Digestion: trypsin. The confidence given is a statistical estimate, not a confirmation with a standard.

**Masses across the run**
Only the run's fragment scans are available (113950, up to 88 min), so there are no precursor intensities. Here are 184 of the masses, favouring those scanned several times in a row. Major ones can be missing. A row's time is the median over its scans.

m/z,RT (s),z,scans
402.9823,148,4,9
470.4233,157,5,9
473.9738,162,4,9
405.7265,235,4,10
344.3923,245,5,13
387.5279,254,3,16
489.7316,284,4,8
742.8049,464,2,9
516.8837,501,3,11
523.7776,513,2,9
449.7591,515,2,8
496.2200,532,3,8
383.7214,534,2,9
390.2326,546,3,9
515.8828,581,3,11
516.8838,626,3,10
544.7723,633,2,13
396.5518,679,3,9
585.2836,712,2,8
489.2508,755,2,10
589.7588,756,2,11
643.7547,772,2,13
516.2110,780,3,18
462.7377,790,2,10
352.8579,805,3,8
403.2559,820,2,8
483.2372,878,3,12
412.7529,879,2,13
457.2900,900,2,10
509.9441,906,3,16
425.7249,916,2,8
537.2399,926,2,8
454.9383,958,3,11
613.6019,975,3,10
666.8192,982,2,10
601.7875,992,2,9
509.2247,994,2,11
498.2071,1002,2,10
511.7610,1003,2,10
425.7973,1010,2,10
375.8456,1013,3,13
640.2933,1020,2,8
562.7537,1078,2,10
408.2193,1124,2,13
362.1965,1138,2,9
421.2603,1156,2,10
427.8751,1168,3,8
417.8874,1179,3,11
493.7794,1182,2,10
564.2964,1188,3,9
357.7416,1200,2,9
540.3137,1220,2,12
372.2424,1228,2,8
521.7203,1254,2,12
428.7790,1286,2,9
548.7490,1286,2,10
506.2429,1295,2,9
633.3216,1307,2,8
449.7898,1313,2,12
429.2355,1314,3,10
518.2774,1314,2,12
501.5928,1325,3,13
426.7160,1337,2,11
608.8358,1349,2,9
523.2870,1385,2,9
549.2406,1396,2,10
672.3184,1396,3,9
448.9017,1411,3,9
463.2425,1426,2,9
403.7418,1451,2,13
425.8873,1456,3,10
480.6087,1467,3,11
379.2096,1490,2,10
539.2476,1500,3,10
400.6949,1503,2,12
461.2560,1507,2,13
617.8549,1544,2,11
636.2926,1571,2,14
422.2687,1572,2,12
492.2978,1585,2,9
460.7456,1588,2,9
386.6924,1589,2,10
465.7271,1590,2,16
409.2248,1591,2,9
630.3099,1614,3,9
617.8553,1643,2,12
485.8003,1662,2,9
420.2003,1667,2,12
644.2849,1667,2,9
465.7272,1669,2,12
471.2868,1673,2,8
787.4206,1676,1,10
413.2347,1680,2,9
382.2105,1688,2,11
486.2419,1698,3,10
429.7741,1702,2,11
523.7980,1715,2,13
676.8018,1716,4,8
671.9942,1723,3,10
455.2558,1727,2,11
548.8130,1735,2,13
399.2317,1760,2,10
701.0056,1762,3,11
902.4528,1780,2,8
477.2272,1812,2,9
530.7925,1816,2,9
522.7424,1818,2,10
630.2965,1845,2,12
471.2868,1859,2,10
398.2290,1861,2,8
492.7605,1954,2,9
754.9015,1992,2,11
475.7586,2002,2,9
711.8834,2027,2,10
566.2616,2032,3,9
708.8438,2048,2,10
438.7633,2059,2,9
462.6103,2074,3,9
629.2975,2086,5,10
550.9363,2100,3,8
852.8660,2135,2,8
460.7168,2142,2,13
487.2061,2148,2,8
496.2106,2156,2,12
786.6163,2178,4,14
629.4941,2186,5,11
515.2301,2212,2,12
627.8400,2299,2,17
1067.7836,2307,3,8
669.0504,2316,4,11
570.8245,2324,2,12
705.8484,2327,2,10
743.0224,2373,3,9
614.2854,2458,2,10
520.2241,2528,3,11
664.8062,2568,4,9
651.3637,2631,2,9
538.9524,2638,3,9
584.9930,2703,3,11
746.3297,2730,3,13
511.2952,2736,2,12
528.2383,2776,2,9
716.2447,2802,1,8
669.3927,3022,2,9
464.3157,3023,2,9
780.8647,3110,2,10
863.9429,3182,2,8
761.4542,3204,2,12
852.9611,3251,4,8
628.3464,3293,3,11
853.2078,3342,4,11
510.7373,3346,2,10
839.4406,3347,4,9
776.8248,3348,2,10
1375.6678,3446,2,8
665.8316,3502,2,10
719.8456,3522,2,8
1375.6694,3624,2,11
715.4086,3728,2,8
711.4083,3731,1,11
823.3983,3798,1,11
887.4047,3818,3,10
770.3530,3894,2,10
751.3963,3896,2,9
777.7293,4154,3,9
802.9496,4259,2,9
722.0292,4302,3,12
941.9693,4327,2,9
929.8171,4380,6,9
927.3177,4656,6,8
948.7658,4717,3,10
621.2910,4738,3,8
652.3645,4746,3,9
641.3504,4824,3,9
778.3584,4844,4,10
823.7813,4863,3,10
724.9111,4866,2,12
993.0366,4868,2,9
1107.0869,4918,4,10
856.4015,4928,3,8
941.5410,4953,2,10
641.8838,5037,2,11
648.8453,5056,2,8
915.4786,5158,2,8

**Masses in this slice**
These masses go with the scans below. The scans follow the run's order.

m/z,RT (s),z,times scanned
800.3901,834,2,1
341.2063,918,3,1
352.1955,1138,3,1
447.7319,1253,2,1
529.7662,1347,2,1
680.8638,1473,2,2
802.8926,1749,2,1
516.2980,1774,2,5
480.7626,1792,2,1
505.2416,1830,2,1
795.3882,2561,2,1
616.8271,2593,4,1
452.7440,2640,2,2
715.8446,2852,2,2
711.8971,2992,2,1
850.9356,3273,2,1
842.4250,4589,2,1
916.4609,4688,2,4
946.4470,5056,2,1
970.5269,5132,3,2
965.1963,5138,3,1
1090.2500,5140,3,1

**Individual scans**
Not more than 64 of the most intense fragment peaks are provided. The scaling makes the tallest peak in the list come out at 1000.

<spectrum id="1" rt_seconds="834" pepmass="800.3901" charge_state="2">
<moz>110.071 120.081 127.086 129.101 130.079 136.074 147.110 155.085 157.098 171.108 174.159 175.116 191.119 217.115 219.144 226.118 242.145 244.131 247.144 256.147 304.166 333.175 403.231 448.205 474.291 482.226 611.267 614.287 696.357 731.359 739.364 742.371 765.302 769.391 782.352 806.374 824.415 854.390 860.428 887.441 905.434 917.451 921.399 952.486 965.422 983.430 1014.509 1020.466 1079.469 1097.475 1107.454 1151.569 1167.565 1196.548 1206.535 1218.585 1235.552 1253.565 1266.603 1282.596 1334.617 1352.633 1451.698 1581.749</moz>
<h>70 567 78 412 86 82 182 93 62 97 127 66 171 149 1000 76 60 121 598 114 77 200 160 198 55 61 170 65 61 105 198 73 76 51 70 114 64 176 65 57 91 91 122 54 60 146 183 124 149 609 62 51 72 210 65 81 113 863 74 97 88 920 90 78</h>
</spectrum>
Putative peptide: AFVDSGAQQTIM[Oxidation]STK (prob. 0.99)
Fragment ions: {"147.110": "y1", "482.226": "y4", "696.357": "y6", "824.415": "y7", "952.486": "y8", "1167.565": "y11", "1282.596": "y12", "1352.633": "b13", "129.101": "y1-H2O", "1218.585": "y12-CH4SO", "1334.617": "b13-H2O", "191.119": "a2", "120.081": "imm F"}

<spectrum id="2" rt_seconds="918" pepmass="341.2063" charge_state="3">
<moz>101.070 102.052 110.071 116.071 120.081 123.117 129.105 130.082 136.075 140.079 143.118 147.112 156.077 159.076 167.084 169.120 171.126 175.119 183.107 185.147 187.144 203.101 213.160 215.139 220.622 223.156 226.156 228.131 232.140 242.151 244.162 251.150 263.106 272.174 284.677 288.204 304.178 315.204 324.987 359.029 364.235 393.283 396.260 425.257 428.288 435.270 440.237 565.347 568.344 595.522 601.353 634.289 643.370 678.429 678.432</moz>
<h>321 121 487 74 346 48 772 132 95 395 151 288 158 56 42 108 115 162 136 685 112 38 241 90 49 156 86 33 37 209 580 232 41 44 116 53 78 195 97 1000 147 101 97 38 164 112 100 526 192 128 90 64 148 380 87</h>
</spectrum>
Putative peptide: ETLLHIAPK (prob. 0.99)
Fragment ions: {"147.112": "y1", "244.162": "y2", "315.204": "y3", "428.288": "y4", "565.347": "y5", "678.429": "y6", "396.260": "y7²⁺", "226.156": "y2-H2O", "203.101": "a2", "364.235": "internal LLH", "435.270": "internal LHIA", "110.071": "imm H"}

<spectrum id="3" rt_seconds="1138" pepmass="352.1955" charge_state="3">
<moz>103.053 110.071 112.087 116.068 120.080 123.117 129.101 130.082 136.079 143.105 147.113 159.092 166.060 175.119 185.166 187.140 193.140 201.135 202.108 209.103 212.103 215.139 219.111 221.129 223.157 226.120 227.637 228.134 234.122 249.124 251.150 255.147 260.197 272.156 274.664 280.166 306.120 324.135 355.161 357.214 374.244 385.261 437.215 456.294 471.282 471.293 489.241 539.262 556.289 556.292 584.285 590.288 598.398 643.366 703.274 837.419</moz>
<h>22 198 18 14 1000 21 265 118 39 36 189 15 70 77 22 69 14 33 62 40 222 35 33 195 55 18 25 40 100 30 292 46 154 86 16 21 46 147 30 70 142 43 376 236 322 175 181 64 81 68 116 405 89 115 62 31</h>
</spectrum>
Putative peptide: LHADFPNLK (prob. 0.98)
Fragment ions: {"147.113": "y1", "260.197": "y2", "374.244": "y3", "471.293": "y4", "251.150": "b2", "437.215": "b4", "219.111": "b4²⁺", "584.285": "b5", "129.101": "y1-H2O", "357.214": "y3-NH3", "227.637": "y4-NH3²⁺", "223.157": "a2", "556.289": "a5", "209.103": "internal HA", "212.103": "internal PN", "228.134": "internal NL", "110.071": "imm H", "120.080": "imm F"}

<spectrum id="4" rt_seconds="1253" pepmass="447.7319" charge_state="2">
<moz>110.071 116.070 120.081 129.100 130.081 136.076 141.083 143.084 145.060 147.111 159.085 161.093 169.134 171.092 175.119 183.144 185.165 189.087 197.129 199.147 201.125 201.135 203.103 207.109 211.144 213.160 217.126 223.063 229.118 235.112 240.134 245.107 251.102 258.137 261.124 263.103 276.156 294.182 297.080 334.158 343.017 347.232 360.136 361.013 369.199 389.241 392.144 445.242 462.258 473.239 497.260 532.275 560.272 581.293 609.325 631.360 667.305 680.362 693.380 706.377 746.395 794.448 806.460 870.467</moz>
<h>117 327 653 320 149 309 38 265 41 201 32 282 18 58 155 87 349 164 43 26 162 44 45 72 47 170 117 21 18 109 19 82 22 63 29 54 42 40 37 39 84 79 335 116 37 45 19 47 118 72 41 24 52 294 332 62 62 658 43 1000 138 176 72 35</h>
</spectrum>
Putative peptide: STPFDLSK (prob. 0.98)
Fragment ions: {"147.111": "y1", "347.232": "y3", "462.258": "y4", "609.325": "y5", "706.377": "y6", "189.087": "b2", "161.093": "a2", "473.239": "internal PFDL", "560.272": "internal PFDLS", "120.081": "imm F"}

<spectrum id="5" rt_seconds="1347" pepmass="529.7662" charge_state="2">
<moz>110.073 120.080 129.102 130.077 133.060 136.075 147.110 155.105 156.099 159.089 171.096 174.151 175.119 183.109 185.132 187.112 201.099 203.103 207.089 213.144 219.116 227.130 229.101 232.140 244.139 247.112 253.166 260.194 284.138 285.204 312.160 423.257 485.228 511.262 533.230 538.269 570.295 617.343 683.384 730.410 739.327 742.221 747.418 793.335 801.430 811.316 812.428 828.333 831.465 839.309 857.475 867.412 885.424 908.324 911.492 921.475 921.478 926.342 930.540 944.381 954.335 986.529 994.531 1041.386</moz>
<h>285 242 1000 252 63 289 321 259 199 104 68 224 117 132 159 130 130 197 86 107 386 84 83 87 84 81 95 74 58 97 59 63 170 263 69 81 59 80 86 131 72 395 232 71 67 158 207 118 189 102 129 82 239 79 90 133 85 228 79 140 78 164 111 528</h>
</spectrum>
Putative peptide: M[Oxidation]VELM[Oxidation]YIK (prob. 0.99)
Fragment ions: {"147.110": "y1", "260.194": "y2", "423.257": "y3", "570.295": "y4", "683.384": "y5", "812.428": "y6", "911.492": "y7", "247.112": "b2", "129.102": "y1-H2O", "229.101": "b2-H2O", "219.116": "a2", "136.075": "imm Y"}

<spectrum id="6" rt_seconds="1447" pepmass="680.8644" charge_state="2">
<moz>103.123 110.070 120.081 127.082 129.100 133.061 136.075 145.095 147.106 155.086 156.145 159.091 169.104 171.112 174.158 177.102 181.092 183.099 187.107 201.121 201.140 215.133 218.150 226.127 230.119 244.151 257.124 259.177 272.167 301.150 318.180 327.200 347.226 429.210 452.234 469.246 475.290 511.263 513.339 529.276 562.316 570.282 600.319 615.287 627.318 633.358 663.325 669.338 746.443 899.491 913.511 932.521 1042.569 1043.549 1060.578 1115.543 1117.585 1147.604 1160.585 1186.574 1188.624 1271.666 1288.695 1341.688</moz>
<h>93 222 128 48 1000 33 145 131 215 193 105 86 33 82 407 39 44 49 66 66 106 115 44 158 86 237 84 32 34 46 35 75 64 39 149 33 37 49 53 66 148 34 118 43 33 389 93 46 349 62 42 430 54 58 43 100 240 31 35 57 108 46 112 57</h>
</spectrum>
Putative peptide: ATAGQWIASQTVK (prob. 0.99)
Fragment ions: {"347.226": "y3", "475.290": "y4", "562.316": "y5", "633.358": "y6", "746.443": "y7", "932.521": "y8", "1060.578": "y9", "1117.585": "y10", "1188.624": "y11", "301.150": "b4", "429.210": "b5", "615.287": "b6", "1115.543": "b11", "1042.569": "y9-H2O", "1043.549": "y9-NH3", "1271.666": "y12-H2O", "145.095": "a2", "257.124": "internal AGQ", "159.091": "imm W"}

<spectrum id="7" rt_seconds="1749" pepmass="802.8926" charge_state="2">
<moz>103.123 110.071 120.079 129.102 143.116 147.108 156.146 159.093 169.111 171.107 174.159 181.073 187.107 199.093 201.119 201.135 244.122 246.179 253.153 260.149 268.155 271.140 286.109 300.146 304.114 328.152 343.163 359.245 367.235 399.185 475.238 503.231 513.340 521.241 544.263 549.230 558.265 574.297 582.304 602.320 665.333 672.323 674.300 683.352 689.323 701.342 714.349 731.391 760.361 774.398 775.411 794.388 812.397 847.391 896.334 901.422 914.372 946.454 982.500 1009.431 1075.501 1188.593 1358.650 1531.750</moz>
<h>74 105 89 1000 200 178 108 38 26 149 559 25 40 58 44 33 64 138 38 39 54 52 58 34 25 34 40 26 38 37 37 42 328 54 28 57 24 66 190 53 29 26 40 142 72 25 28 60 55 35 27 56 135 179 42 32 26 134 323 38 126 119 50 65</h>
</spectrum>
Putative peptide: ESSILEVSADGENVR (prob. 0.60); DSTILEVSADGENVR (prob. 0.30)
Different peptides fit this precursor.
Fragment ions (best match): {"574.297": "y5", "689.323": "y6", "760.361": "y7", "847.391": "y8", "946.454": "y9", "1075.501": "y10", "1188.593": "y11", "304.114": "b3", "399.185": "b4-H2O", "794.388": "precursor-NH3²⁺"}

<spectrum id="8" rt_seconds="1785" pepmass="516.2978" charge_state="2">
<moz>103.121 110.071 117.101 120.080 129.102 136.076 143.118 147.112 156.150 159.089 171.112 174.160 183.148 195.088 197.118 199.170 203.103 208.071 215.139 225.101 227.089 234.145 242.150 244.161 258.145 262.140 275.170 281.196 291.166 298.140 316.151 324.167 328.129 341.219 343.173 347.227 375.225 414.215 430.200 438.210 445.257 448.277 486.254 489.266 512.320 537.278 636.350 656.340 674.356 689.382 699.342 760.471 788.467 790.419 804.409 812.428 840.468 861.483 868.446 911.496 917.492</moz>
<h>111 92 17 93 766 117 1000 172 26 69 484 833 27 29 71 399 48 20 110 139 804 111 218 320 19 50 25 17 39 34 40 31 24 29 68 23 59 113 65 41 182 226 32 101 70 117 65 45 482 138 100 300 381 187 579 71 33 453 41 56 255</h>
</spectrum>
Putative peptide: ILDSINLDK with an M+1 precursor (prob. 0.90)
Fragment ions: {"147.112": "y1", "262.140": "y2", "375.225": "y3", "489.266": "y4", "689.382": "y6", "804.409": "y7", "917.492": "y8", "129.102": "y1-H2O"}

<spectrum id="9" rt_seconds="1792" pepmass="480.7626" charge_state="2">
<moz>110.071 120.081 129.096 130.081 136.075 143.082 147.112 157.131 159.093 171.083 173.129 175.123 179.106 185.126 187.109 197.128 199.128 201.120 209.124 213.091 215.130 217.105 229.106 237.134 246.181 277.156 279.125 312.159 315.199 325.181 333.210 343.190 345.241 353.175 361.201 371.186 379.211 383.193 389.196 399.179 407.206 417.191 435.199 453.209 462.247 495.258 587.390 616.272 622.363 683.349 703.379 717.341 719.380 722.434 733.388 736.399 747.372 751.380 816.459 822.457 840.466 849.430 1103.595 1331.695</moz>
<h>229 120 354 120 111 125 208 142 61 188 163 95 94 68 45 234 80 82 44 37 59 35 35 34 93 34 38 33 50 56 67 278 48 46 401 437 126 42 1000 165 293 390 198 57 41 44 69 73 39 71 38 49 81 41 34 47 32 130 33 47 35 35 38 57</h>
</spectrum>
Putative peptide: [Gln->pyro-Glu]-QINNYVVK (prob. 0.90)
Fragment ions: {"147.112": "y1", "246.181": "y2", "736.399": "y6", "453.209": "b4", "616.272": "b5", "435.199": "b4-H2O", "197.128": "a2", "136.075": "imm Y"}

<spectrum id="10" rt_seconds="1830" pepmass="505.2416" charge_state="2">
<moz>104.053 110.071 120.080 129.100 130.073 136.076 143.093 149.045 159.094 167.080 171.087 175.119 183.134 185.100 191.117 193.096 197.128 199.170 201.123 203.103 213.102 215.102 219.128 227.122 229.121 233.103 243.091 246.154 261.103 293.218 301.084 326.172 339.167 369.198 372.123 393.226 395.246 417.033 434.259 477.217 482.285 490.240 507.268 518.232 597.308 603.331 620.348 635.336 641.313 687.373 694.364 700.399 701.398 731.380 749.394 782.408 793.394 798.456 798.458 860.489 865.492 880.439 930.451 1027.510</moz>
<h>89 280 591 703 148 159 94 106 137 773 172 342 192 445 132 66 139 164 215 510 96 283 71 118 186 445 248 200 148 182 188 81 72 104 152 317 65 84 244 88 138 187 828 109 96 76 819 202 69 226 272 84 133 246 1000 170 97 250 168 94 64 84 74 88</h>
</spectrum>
Putative peptide: EMELNFAR (prob. 0.99)
Fragment ions: {"175.119": "y1", "246.154": "y2", "393.226": "y3", "507.268": "y4", "620.348": "y5", "749.394": "y6", "880.439": "y7", "490.240": "y4-NH3", "603.331": "y5-NH3", "731.380": "y6-H2O", "372.123": "b3-H2O", "104.053": "imm M", "120.080": "imm F"}

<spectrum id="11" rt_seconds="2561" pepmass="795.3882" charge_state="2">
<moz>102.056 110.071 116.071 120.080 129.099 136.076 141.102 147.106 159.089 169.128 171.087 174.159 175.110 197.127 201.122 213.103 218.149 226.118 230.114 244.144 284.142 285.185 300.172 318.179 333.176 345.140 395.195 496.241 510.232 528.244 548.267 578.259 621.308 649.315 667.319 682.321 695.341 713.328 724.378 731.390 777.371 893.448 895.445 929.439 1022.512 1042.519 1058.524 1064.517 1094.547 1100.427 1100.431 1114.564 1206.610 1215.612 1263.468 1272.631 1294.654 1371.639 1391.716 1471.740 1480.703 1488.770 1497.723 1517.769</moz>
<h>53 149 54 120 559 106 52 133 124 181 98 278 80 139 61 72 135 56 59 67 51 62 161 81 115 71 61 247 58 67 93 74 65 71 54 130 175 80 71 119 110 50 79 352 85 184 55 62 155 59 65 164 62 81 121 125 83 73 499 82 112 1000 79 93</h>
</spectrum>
Putative peptide: AGSTGTAISFFTEGNK with an M+2 precursor (prob. 0.85)
Fragment ions: {"318.179": "y3", "548.267": "y5", "695.341": "y6", "929.439": "y8", "1042.519": "y9", "893.448": "b10", "528.244": "b7-H2O", "1022.512": "b11-H2O", "102.056": "imm E", "120.080": "imm F"}

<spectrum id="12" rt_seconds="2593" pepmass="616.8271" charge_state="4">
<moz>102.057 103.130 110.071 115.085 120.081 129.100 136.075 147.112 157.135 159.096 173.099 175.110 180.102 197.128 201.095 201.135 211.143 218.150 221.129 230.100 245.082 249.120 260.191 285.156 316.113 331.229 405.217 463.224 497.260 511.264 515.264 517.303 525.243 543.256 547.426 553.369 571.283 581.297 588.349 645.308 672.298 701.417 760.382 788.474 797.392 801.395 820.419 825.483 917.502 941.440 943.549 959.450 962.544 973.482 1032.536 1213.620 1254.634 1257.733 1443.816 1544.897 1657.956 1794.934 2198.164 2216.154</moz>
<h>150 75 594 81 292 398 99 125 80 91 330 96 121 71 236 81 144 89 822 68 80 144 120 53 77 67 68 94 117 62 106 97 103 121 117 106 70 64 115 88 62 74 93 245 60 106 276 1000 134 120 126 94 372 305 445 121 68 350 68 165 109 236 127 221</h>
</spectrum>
Putative peptide: TFEYEHLTSVPVVHPIPITER (prob. 0.90)
Fragment ions: {"405.217": "y3", "825.483": "y7", "962.544": "y8", "1257.733": "y11", "1443.816": "y13", "1544.897": "y14", "1657.956": "y15", "2216.154": "y19", "249.120": "b2", "820.419": "b14²⁺", "2198.164": "y19-H2O", "221.129": "a2", "197.128": "internal VP", "211.143": "internal PI", "543.256": "internal YEHL", "102.057": "imm E", "110.071": "imm H", "120.081": "imm F", "136.075": "imm Y"}

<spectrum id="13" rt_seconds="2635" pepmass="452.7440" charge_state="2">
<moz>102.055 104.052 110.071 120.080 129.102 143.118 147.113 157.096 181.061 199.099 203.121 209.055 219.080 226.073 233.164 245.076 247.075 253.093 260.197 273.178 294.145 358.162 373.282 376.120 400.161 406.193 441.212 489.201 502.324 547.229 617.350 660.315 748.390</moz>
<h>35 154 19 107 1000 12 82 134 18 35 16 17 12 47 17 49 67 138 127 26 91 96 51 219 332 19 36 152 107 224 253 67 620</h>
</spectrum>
Putative peptide: GVMDELLK (prob. 0.99)
Fragment ions: {"147.113": "y1", "260.197": "y2", "373.282": "y3", "502.324": "y4", "617.350": "y5", "748.390": "y6", "157.096": "b2", "129.102": "a2", "219.080": "internal MD-CO", "245.076": "internal DE", "247.075": "internal MD", "358.162": "internal DEL", "376.120": "internal MDE", "489.201": "internal MDEL", "102.055": "imm E", "104.052": "imm M"}

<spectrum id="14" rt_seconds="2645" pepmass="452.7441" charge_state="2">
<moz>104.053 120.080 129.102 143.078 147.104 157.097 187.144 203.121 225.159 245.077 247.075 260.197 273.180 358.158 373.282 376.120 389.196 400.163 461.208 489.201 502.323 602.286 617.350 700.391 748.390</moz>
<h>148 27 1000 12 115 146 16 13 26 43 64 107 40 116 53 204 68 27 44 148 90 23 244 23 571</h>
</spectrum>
Same precursor as scan 13 and at about the same time. Shared peaks include that scan's b2, y2, y3, y4, y5 and y6.
Putative peptide: GVMDELLK (prob. 0.98)
Fragment ions: {"260.197": "y2", "373.282": "y3", "502.323": "y4", "617.350": "y5", "748.390": "y6", "157.097": "b2", "129.102": "a2", "245.077": "internal DE", "247.075": "internal MD", "358.158": "internal DEL", "489.201": "internal MDEL", "104.053": "imm M"}

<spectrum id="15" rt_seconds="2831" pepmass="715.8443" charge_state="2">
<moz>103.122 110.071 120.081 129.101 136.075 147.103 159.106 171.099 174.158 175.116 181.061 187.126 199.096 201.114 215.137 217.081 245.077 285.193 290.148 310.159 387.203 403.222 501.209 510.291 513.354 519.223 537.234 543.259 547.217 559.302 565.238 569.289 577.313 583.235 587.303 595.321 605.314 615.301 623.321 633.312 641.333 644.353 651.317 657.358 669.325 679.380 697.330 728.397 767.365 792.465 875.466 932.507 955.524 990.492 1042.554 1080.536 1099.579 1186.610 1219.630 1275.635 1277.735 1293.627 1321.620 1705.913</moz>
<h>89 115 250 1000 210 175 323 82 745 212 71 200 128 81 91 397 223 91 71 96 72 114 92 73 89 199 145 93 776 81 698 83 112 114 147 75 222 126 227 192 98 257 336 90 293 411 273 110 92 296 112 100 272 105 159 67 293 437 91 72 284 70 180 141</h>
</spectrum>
Putative peptide: DESGSYLLYIDR (prob. 0.99)
Fragment ions: {"175.116": "y1", "290.148": "y2", "403.222": "y3", "679.380": "y5", "792.465": "y6", "955.524": "y7", "1042.554": "y8", "1099.579": "y9", "1186.610": "y10", "245.077": "b2", "217.081": "a2", "136.075": "imm Y"}

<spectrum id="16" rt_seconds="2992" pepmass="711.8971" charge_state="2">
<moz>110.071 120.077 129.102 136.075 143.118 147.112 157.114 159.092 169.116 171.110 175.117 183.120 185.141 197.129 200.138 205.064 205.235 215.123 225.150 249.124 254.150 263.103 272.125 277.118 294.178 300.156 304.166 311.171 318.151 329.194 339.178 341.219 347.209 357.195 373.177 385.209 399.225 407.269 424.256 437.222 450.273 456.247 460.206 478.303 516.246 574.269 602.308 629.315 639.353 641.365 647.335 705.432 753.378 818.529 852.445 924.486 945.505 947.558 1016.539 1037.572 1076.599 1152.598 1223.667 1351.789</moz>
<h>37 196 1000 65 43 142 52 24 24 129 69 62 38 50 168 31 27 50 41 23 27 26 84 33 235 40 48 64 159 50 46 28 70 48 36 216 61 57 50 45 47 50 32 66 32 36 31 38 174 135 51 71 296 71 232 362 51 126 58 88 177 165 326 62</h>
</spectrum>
Putative peptide: AKFEELNLALFK (prob. 0.90)
Fragment ions: {"147.112": "y1", "294.178": "y2", "407.269": "y3", "478.303": "y4", "705.432": "y6", "818.529": "y7", "947.558": "y8", "1076.599": "y9", "1223.667": "y10", "1351.789": "y11", "200.138": "b2", "347.209": "b3", "945.505": "b8", "1016.539": "b9", "129.102": "y1-H2O", "329.194": "b3-H2O", "341.219": "internal LNL"}
Likely interfering peptide: LGVDIAVDSTGVFK [z=2] - b4 385.209, y4 450.273, y7 753.378, y8 852.445

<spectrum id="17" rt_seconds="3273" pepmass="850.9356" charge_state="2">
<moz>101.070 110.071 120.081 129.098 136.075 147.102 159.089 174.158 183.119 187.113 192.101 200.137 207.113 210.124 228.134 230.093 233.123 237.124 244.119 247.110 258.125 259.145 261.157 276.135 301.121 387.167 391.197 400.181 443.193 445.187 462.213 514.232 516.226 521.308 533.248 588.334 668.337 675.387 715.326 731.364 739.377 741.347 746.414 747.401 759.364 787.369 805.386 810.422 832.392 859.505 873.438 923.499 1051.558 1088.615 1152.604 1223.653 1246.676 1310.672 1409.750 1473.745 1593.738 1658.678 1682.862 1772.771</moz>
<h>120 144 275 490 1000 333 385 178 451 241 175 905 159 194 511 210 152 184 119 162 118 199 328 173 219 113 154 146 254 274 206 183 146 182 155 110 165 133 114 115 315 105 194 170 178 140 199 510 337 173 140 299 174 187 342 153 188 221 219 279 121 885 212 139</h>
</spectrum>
Putative peptide: QVYSATQLAAM[Oxidation]FINK (prob. 0.99)
Fragment ions: {"261.157": "y2", "521.308": "y4", "668.337": "y5", "739.377": "y6", "810.422": "y7", "923.499": "y8", "1051.558": "y9", "1152.604": "y10", "1223.653": "y11", "1310.672": "y12", "1473.745": "y13", "228.134": "b2", "391.197": "b3", "675.387": "y6-CH4SO", "746.414": "y7-CH4SO", "859.505": "y8-CH4SO", "1088.615": "y10-CH4SO", "1246.676": "y12-CH4SO", "1409.750": "y13-CH4SO", "210.124": "b2-H2O", "873.438": "b8-H2O", "101.070": "a1", "200.137": "a2", "120.081": "imm F", "136.075": "imm Y"}

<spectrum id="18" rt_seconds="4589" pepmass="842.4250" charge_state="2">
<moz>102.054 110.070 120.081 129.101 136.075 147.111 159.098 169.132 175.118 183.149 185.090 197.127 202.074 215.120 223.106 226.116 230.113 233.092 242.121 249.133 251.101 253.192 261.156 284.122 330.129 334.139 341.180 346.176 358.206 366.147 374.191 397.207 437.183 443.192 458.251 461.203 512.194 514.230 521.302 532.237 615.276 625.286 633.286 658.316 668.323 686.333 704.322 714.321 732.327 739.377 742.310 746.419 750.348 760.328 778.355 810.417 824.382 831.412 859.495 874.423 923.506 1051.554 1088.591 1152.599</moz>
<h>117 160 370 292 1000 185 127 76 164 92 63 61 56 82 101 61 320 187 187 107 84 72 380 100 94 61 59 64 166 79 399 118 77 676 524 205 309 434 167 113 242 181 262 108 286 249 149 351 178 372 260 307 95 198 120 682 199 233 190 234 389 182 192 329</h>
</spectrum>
Relative to scan 17, the neutral mass is about 17.02 Da lighter. Shared peaks include scan 17's y2, y4, y6, y7, y8, y9 and y10.
Putative peptide: [Gln->pyro-Glu]-QVYSATQLAAM[Oxidation]FINK (prob. 0.99)
Fragment ions: {"147.111": "y1", "261.156": "y2", "521.302": "y4", "739.377": "y6", "810.417": "y7", "923.506": "y8", "1051.554": "y9", "1152.599": "y10", "461.203": "b4", "532.237": "b5", "633.286": "b6", "874.423": "b8", "129.101": "y1-H2O", "746.419": "y7-CH4SO", "397.207": "y7-NH3²⁺", "859.495": "y8-CH4SO", "443.192": "b4-H2O", "514.230": "b5-H2O", "615.276": "b6-H2O", "346.176": "a3", "223.106": "internal YS-CO", "230.113": "internal TQ", "233.092": "internal YS-H2O", "251.101": "internal YS", "366.147": "internal AM[Oxidation]F", "437.183": "internal AAM[Oxidation]F", "120.081": "imm F", "136.075": "imm Y"}

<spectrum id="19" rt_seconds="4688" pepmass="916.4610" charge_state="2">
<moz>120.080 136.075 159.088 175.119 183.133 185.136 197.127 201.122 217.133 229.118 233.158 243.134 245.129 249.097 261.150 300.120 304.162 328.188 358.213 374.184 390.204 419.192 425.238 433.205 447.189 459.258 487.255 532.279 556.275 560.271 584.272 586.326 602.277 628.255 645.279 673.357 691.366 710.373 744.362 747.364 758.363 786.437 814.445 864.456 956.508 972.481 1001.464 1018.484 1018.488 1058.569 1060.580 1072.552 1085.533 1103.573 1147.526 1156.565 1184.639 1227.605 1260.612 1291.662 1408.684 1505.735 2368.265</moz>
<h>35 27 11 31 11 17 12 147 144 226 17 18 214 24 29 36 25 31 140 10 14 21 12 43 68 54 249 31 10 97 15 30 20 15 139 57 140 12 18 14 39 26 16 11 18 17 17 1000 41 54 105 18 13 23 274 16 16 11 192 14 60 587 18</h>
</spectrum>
Putative peptide: DLVPFLEPYLPDEER (prob. 0.99)
Fragment ions: {"175.119": "y1", "304.162": "y2", "433.205": "y3", "645.279": "y5", "758.363": "y6", "1018.484": "y8", "1147.526": "y9", "1260.612": "y10", "229.118": "b2", "328.188": "b3", "425.238": "b4", "628.255": "y5-NH3", "1001.464": "y8-NH3", "744.362": "y12-NH3²⁺", "201.122": "a2", "197.127": "internal VP", "217.133": "internal PF-CO", "243.134": "internal LE", "245.129": "internal PF", "358.213": "internal PFL", "390.204": "internal FLE", "487.255": "internal PFLE", "120.080": "imm F", "136.075": "imm Y"}

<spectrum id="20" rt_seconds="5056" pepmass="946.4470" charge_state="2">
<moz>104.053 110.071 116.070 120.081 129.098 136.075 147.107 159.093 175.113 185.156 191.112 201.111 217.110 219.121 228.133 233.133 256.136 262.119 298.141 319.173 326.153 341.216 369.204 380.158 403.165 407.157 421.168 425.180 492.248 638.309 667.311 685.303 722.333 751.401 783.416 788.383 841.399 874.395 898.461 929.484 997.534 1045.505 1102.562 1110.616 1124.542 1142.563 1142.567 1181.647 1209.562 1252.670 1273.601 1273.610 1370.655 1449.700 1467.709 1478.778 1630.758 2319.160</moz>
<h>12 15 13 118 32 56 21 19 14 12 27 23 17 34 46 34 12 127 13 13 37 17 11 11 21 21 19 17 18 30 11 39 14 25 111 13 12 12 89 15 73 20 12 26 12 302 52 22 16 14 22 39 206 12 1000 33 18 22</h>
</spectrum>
Putative peptide: FNYPPMPFDGFLFGSR (prob. 0.99)
Fragment ions: {"319.173": "y3", "783.416": "y7", "1045.505": "y9", "1142.563": "y10", "1273.601": "y11", "1370.655": "y12", "1467.709": "y13", "262.119": "b2", "425.180": "b3", "1124.542": "y10-H2O", "1449.700": "y13-H2O", "326.153": "internal PPM", "685.303": "internal PPMPFD", "104.053": "imm M", "120.081": "imm F", "136.075": "imm Y"}

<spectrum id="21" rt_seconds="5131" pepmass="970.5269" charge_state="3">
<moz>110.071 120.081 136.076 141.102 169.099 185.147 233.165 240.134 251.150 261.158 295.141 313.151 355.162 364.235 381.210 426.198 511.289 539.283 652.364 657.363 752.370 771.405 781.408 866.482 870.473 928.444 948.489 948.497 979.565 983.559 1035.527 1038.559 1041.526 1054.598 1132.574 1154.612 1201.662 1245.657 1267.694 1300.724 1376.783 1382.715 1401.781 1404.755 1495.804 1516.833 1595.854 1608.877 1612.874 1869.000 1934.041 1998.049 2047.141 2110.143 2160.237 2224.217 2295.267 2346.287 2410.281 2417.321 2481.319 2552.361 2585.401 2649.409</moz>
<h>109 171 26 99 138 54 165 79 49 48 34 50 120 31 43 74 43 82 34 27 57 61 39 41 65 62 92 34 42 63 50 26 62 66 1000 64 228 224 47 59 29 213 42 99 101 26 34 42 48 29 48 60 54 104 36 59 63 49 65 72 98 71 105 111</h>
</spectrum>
Putative peptide: FLPAADALLEM[Oxidation]IILHLPSPVTAQNYR (prob. 0.99)
Fragment ions: {"752.370": "y6", "948.489": "y8", "1035.527": "y9", "1132.574": "y10", "1245.657": "y11", "1382.715": "y12", "1495.804": "y13", "1608.877": "y14", "1869.000": "y16", "1998.049": "y17", "2224.217": "y19", "2295.267": "y20", "2410.281": "y21", "2481.319": "y22", "2552.361": "y23", "2649.409": "y24", "261.158": "b2", "1934.041": "y17-CH4SO", "2047.141": "y18-CH4SO", "2346.287": "y21-CH4SO", "2417.321": "y22-CH4SO", "2585.401": "y24-CH4SO", "233.165": "a2", "141.102": "internal PA-CO", "169.099": "internal PA", "240.134": "internal PAA", "251.150": "internal LH", "355.162": "internal PAAD", "364.235": "internal ILH", "381.210": "internal PSPV", "426.198": "internal PAADA", "539.283": "internal PAADAL", "110.071": "imm H", "120.081": "imm F", "136.076": "imm Y"}

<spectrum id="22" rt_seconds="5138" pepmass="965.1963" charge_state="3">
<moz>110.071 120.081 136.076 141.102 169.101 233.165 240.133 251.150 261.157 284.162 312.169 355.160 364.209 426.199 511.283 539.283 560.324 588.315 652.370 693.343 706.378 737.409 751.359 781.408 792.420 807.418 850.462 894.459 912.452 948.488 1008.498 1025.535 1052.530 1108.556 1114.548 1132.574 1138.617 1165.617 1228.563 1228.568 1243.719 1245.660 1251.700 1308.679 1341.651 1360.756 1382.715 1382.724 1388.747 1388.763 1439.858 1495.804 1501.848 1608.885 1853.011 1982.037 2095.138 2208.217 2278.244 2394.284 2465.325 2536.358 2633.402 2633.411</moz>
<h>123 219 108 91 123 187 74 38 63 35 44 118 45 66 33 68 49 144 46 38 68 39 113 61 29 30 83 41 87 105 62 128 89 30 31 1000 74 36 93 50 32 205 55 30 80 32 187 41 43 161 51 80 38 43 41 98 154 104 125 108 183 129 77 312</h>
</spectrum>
Compared with scan 21, this peptide measures about 15.99 Da lighter. Shared peaks include that scan's b2, y8, y10, y11, y12, y13 and y14. Moved by the same mass: that scan's y16 to 1853.011, y17 to 1982.037, y19 to 2208.217, y21 to 2394.284, y22 to 2465.325.
Putative peptide: FLPAADALLEMIILHLPSPVTAQNYR (prob. 0.99)
Fragment ions: {"948.488": "y8", "1132.574": "y10", "1245.660": "y11", "1382.715": "y12", "1495.804": "y13", "1608.885": "y14", "1853.011": "y16", "1982.037": "y17", "2095.138": "y18", "2208.217": "y19", "2394.284": "y21", "2465.325": "y22", "2536.358": "y23", "2633.411": "y24", "261.157": "b2", "233.165": "a2", "240.133": "internal PAA", "251.150": "internal LH", "284.162": "internal SPV", "355.160": "internal PAAD", "426.199": "internal PAADA", "539.283": "internal PAADAL", "110.071": "imm H", "120.081": "imm F", "136.076": "imm Y"}

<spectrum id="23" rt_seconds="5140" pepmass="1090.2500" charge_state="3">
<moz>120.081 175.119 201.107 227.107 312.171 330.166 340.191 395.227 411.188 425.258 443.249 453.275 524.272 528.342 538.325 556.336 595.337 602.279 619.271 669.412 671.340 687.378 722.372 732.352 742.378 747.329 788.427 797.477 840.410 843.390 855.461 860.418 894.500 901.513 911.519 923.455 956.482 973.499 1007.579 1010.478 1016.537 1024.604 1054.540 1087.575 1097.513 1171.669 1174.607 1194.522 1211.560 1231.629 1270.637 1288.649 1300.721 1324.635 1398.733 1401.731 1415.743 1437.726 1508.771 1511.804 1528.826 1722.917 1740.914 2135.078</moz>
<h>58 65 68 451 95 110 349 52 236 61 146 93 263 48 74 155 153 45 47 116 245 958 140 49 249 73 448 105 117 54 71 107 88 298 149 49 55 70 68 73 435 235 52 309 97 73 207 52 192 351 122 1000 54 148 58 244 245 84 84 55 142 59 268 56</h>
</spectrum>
Putative peptide: LSELLLQNIFEDIPELIGGSADLTPSNLTR (prob. 0.99)
Fragment ions: {"175.119": "y1", "687.378": "y6", "788.427": "y7", "901.513": "y8", "1016.537": "y9", "1087.575": "y10", "1174.607": "y11", "1231.629": "y12", "1288.649": "y13", "1401.731": "y14", "1740.914": "y17", "330.166": "b3", "443.249": "b4", "556.336": "b5", "669.412": "b6", "797.477": "b7", "911.519": "b8", "1024.604": "b9", "1171.669": "b10", "1300.721": "b11", "1415.743": "b12", "1528.826": "b13", "1270.637": "y13-H2O", "1722.917": "y17-H2O", "538.325": "b5-H2O", "894.500": "b8-NH3", "1007.579": "b9-NH3", "1511.804": "b13-NH3", "528.342": "a5", "120.081": "imm F"}

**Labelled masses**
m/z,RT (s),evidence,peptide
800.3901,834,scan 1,AFVDSGAQQTIM[Oxidation]STK
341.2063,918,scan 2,ETLLHIAPK
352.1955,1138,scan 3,LHADFPNLK
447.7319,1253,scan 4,STPFDLSK
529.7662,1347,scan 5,M[Oxidation]VELM[Oxidation]YIK
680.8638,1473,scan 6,ATAGQWIASQTVK
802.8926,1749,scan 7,ESSILEVSADGENVR (uncertain)
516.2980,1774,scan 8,ILDSINLDK with an M+1 precursor
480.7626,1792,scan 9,[Gln->pyro-Glu]-QINNYVVK
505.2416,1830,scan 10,EMELNFAR
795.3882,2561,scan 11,AGSTGTAISFFTEGNK with an M+2 precursor
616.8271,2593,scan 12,TFEYEHLTSVPVVHPIPITER
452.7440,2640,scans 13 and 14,GVMDELLK
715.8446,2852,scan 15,DESGSYLLYIDR
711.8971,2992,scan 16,AKFEELNLALFK
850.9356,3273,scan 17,QVYSATQLAAM[Oxidation]FINK
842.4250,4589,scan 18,[Gln->pyro-Glu]-QVYSATQLAAM[Oxidation]FINK
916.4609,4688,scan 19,DLVPFLEPYLPDEER
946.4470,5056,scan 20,FNYPPMPFDGFLFGSR
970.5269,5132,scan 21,FLPAADALLEM[Oxidation]IILHLPSPVTAQNYR
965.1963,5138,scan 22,FLPAADALLEMIILHLPSPVTAQNYR
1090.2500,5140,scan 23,LSELLLQNIFEDIPELIGGSADLTPSNLTR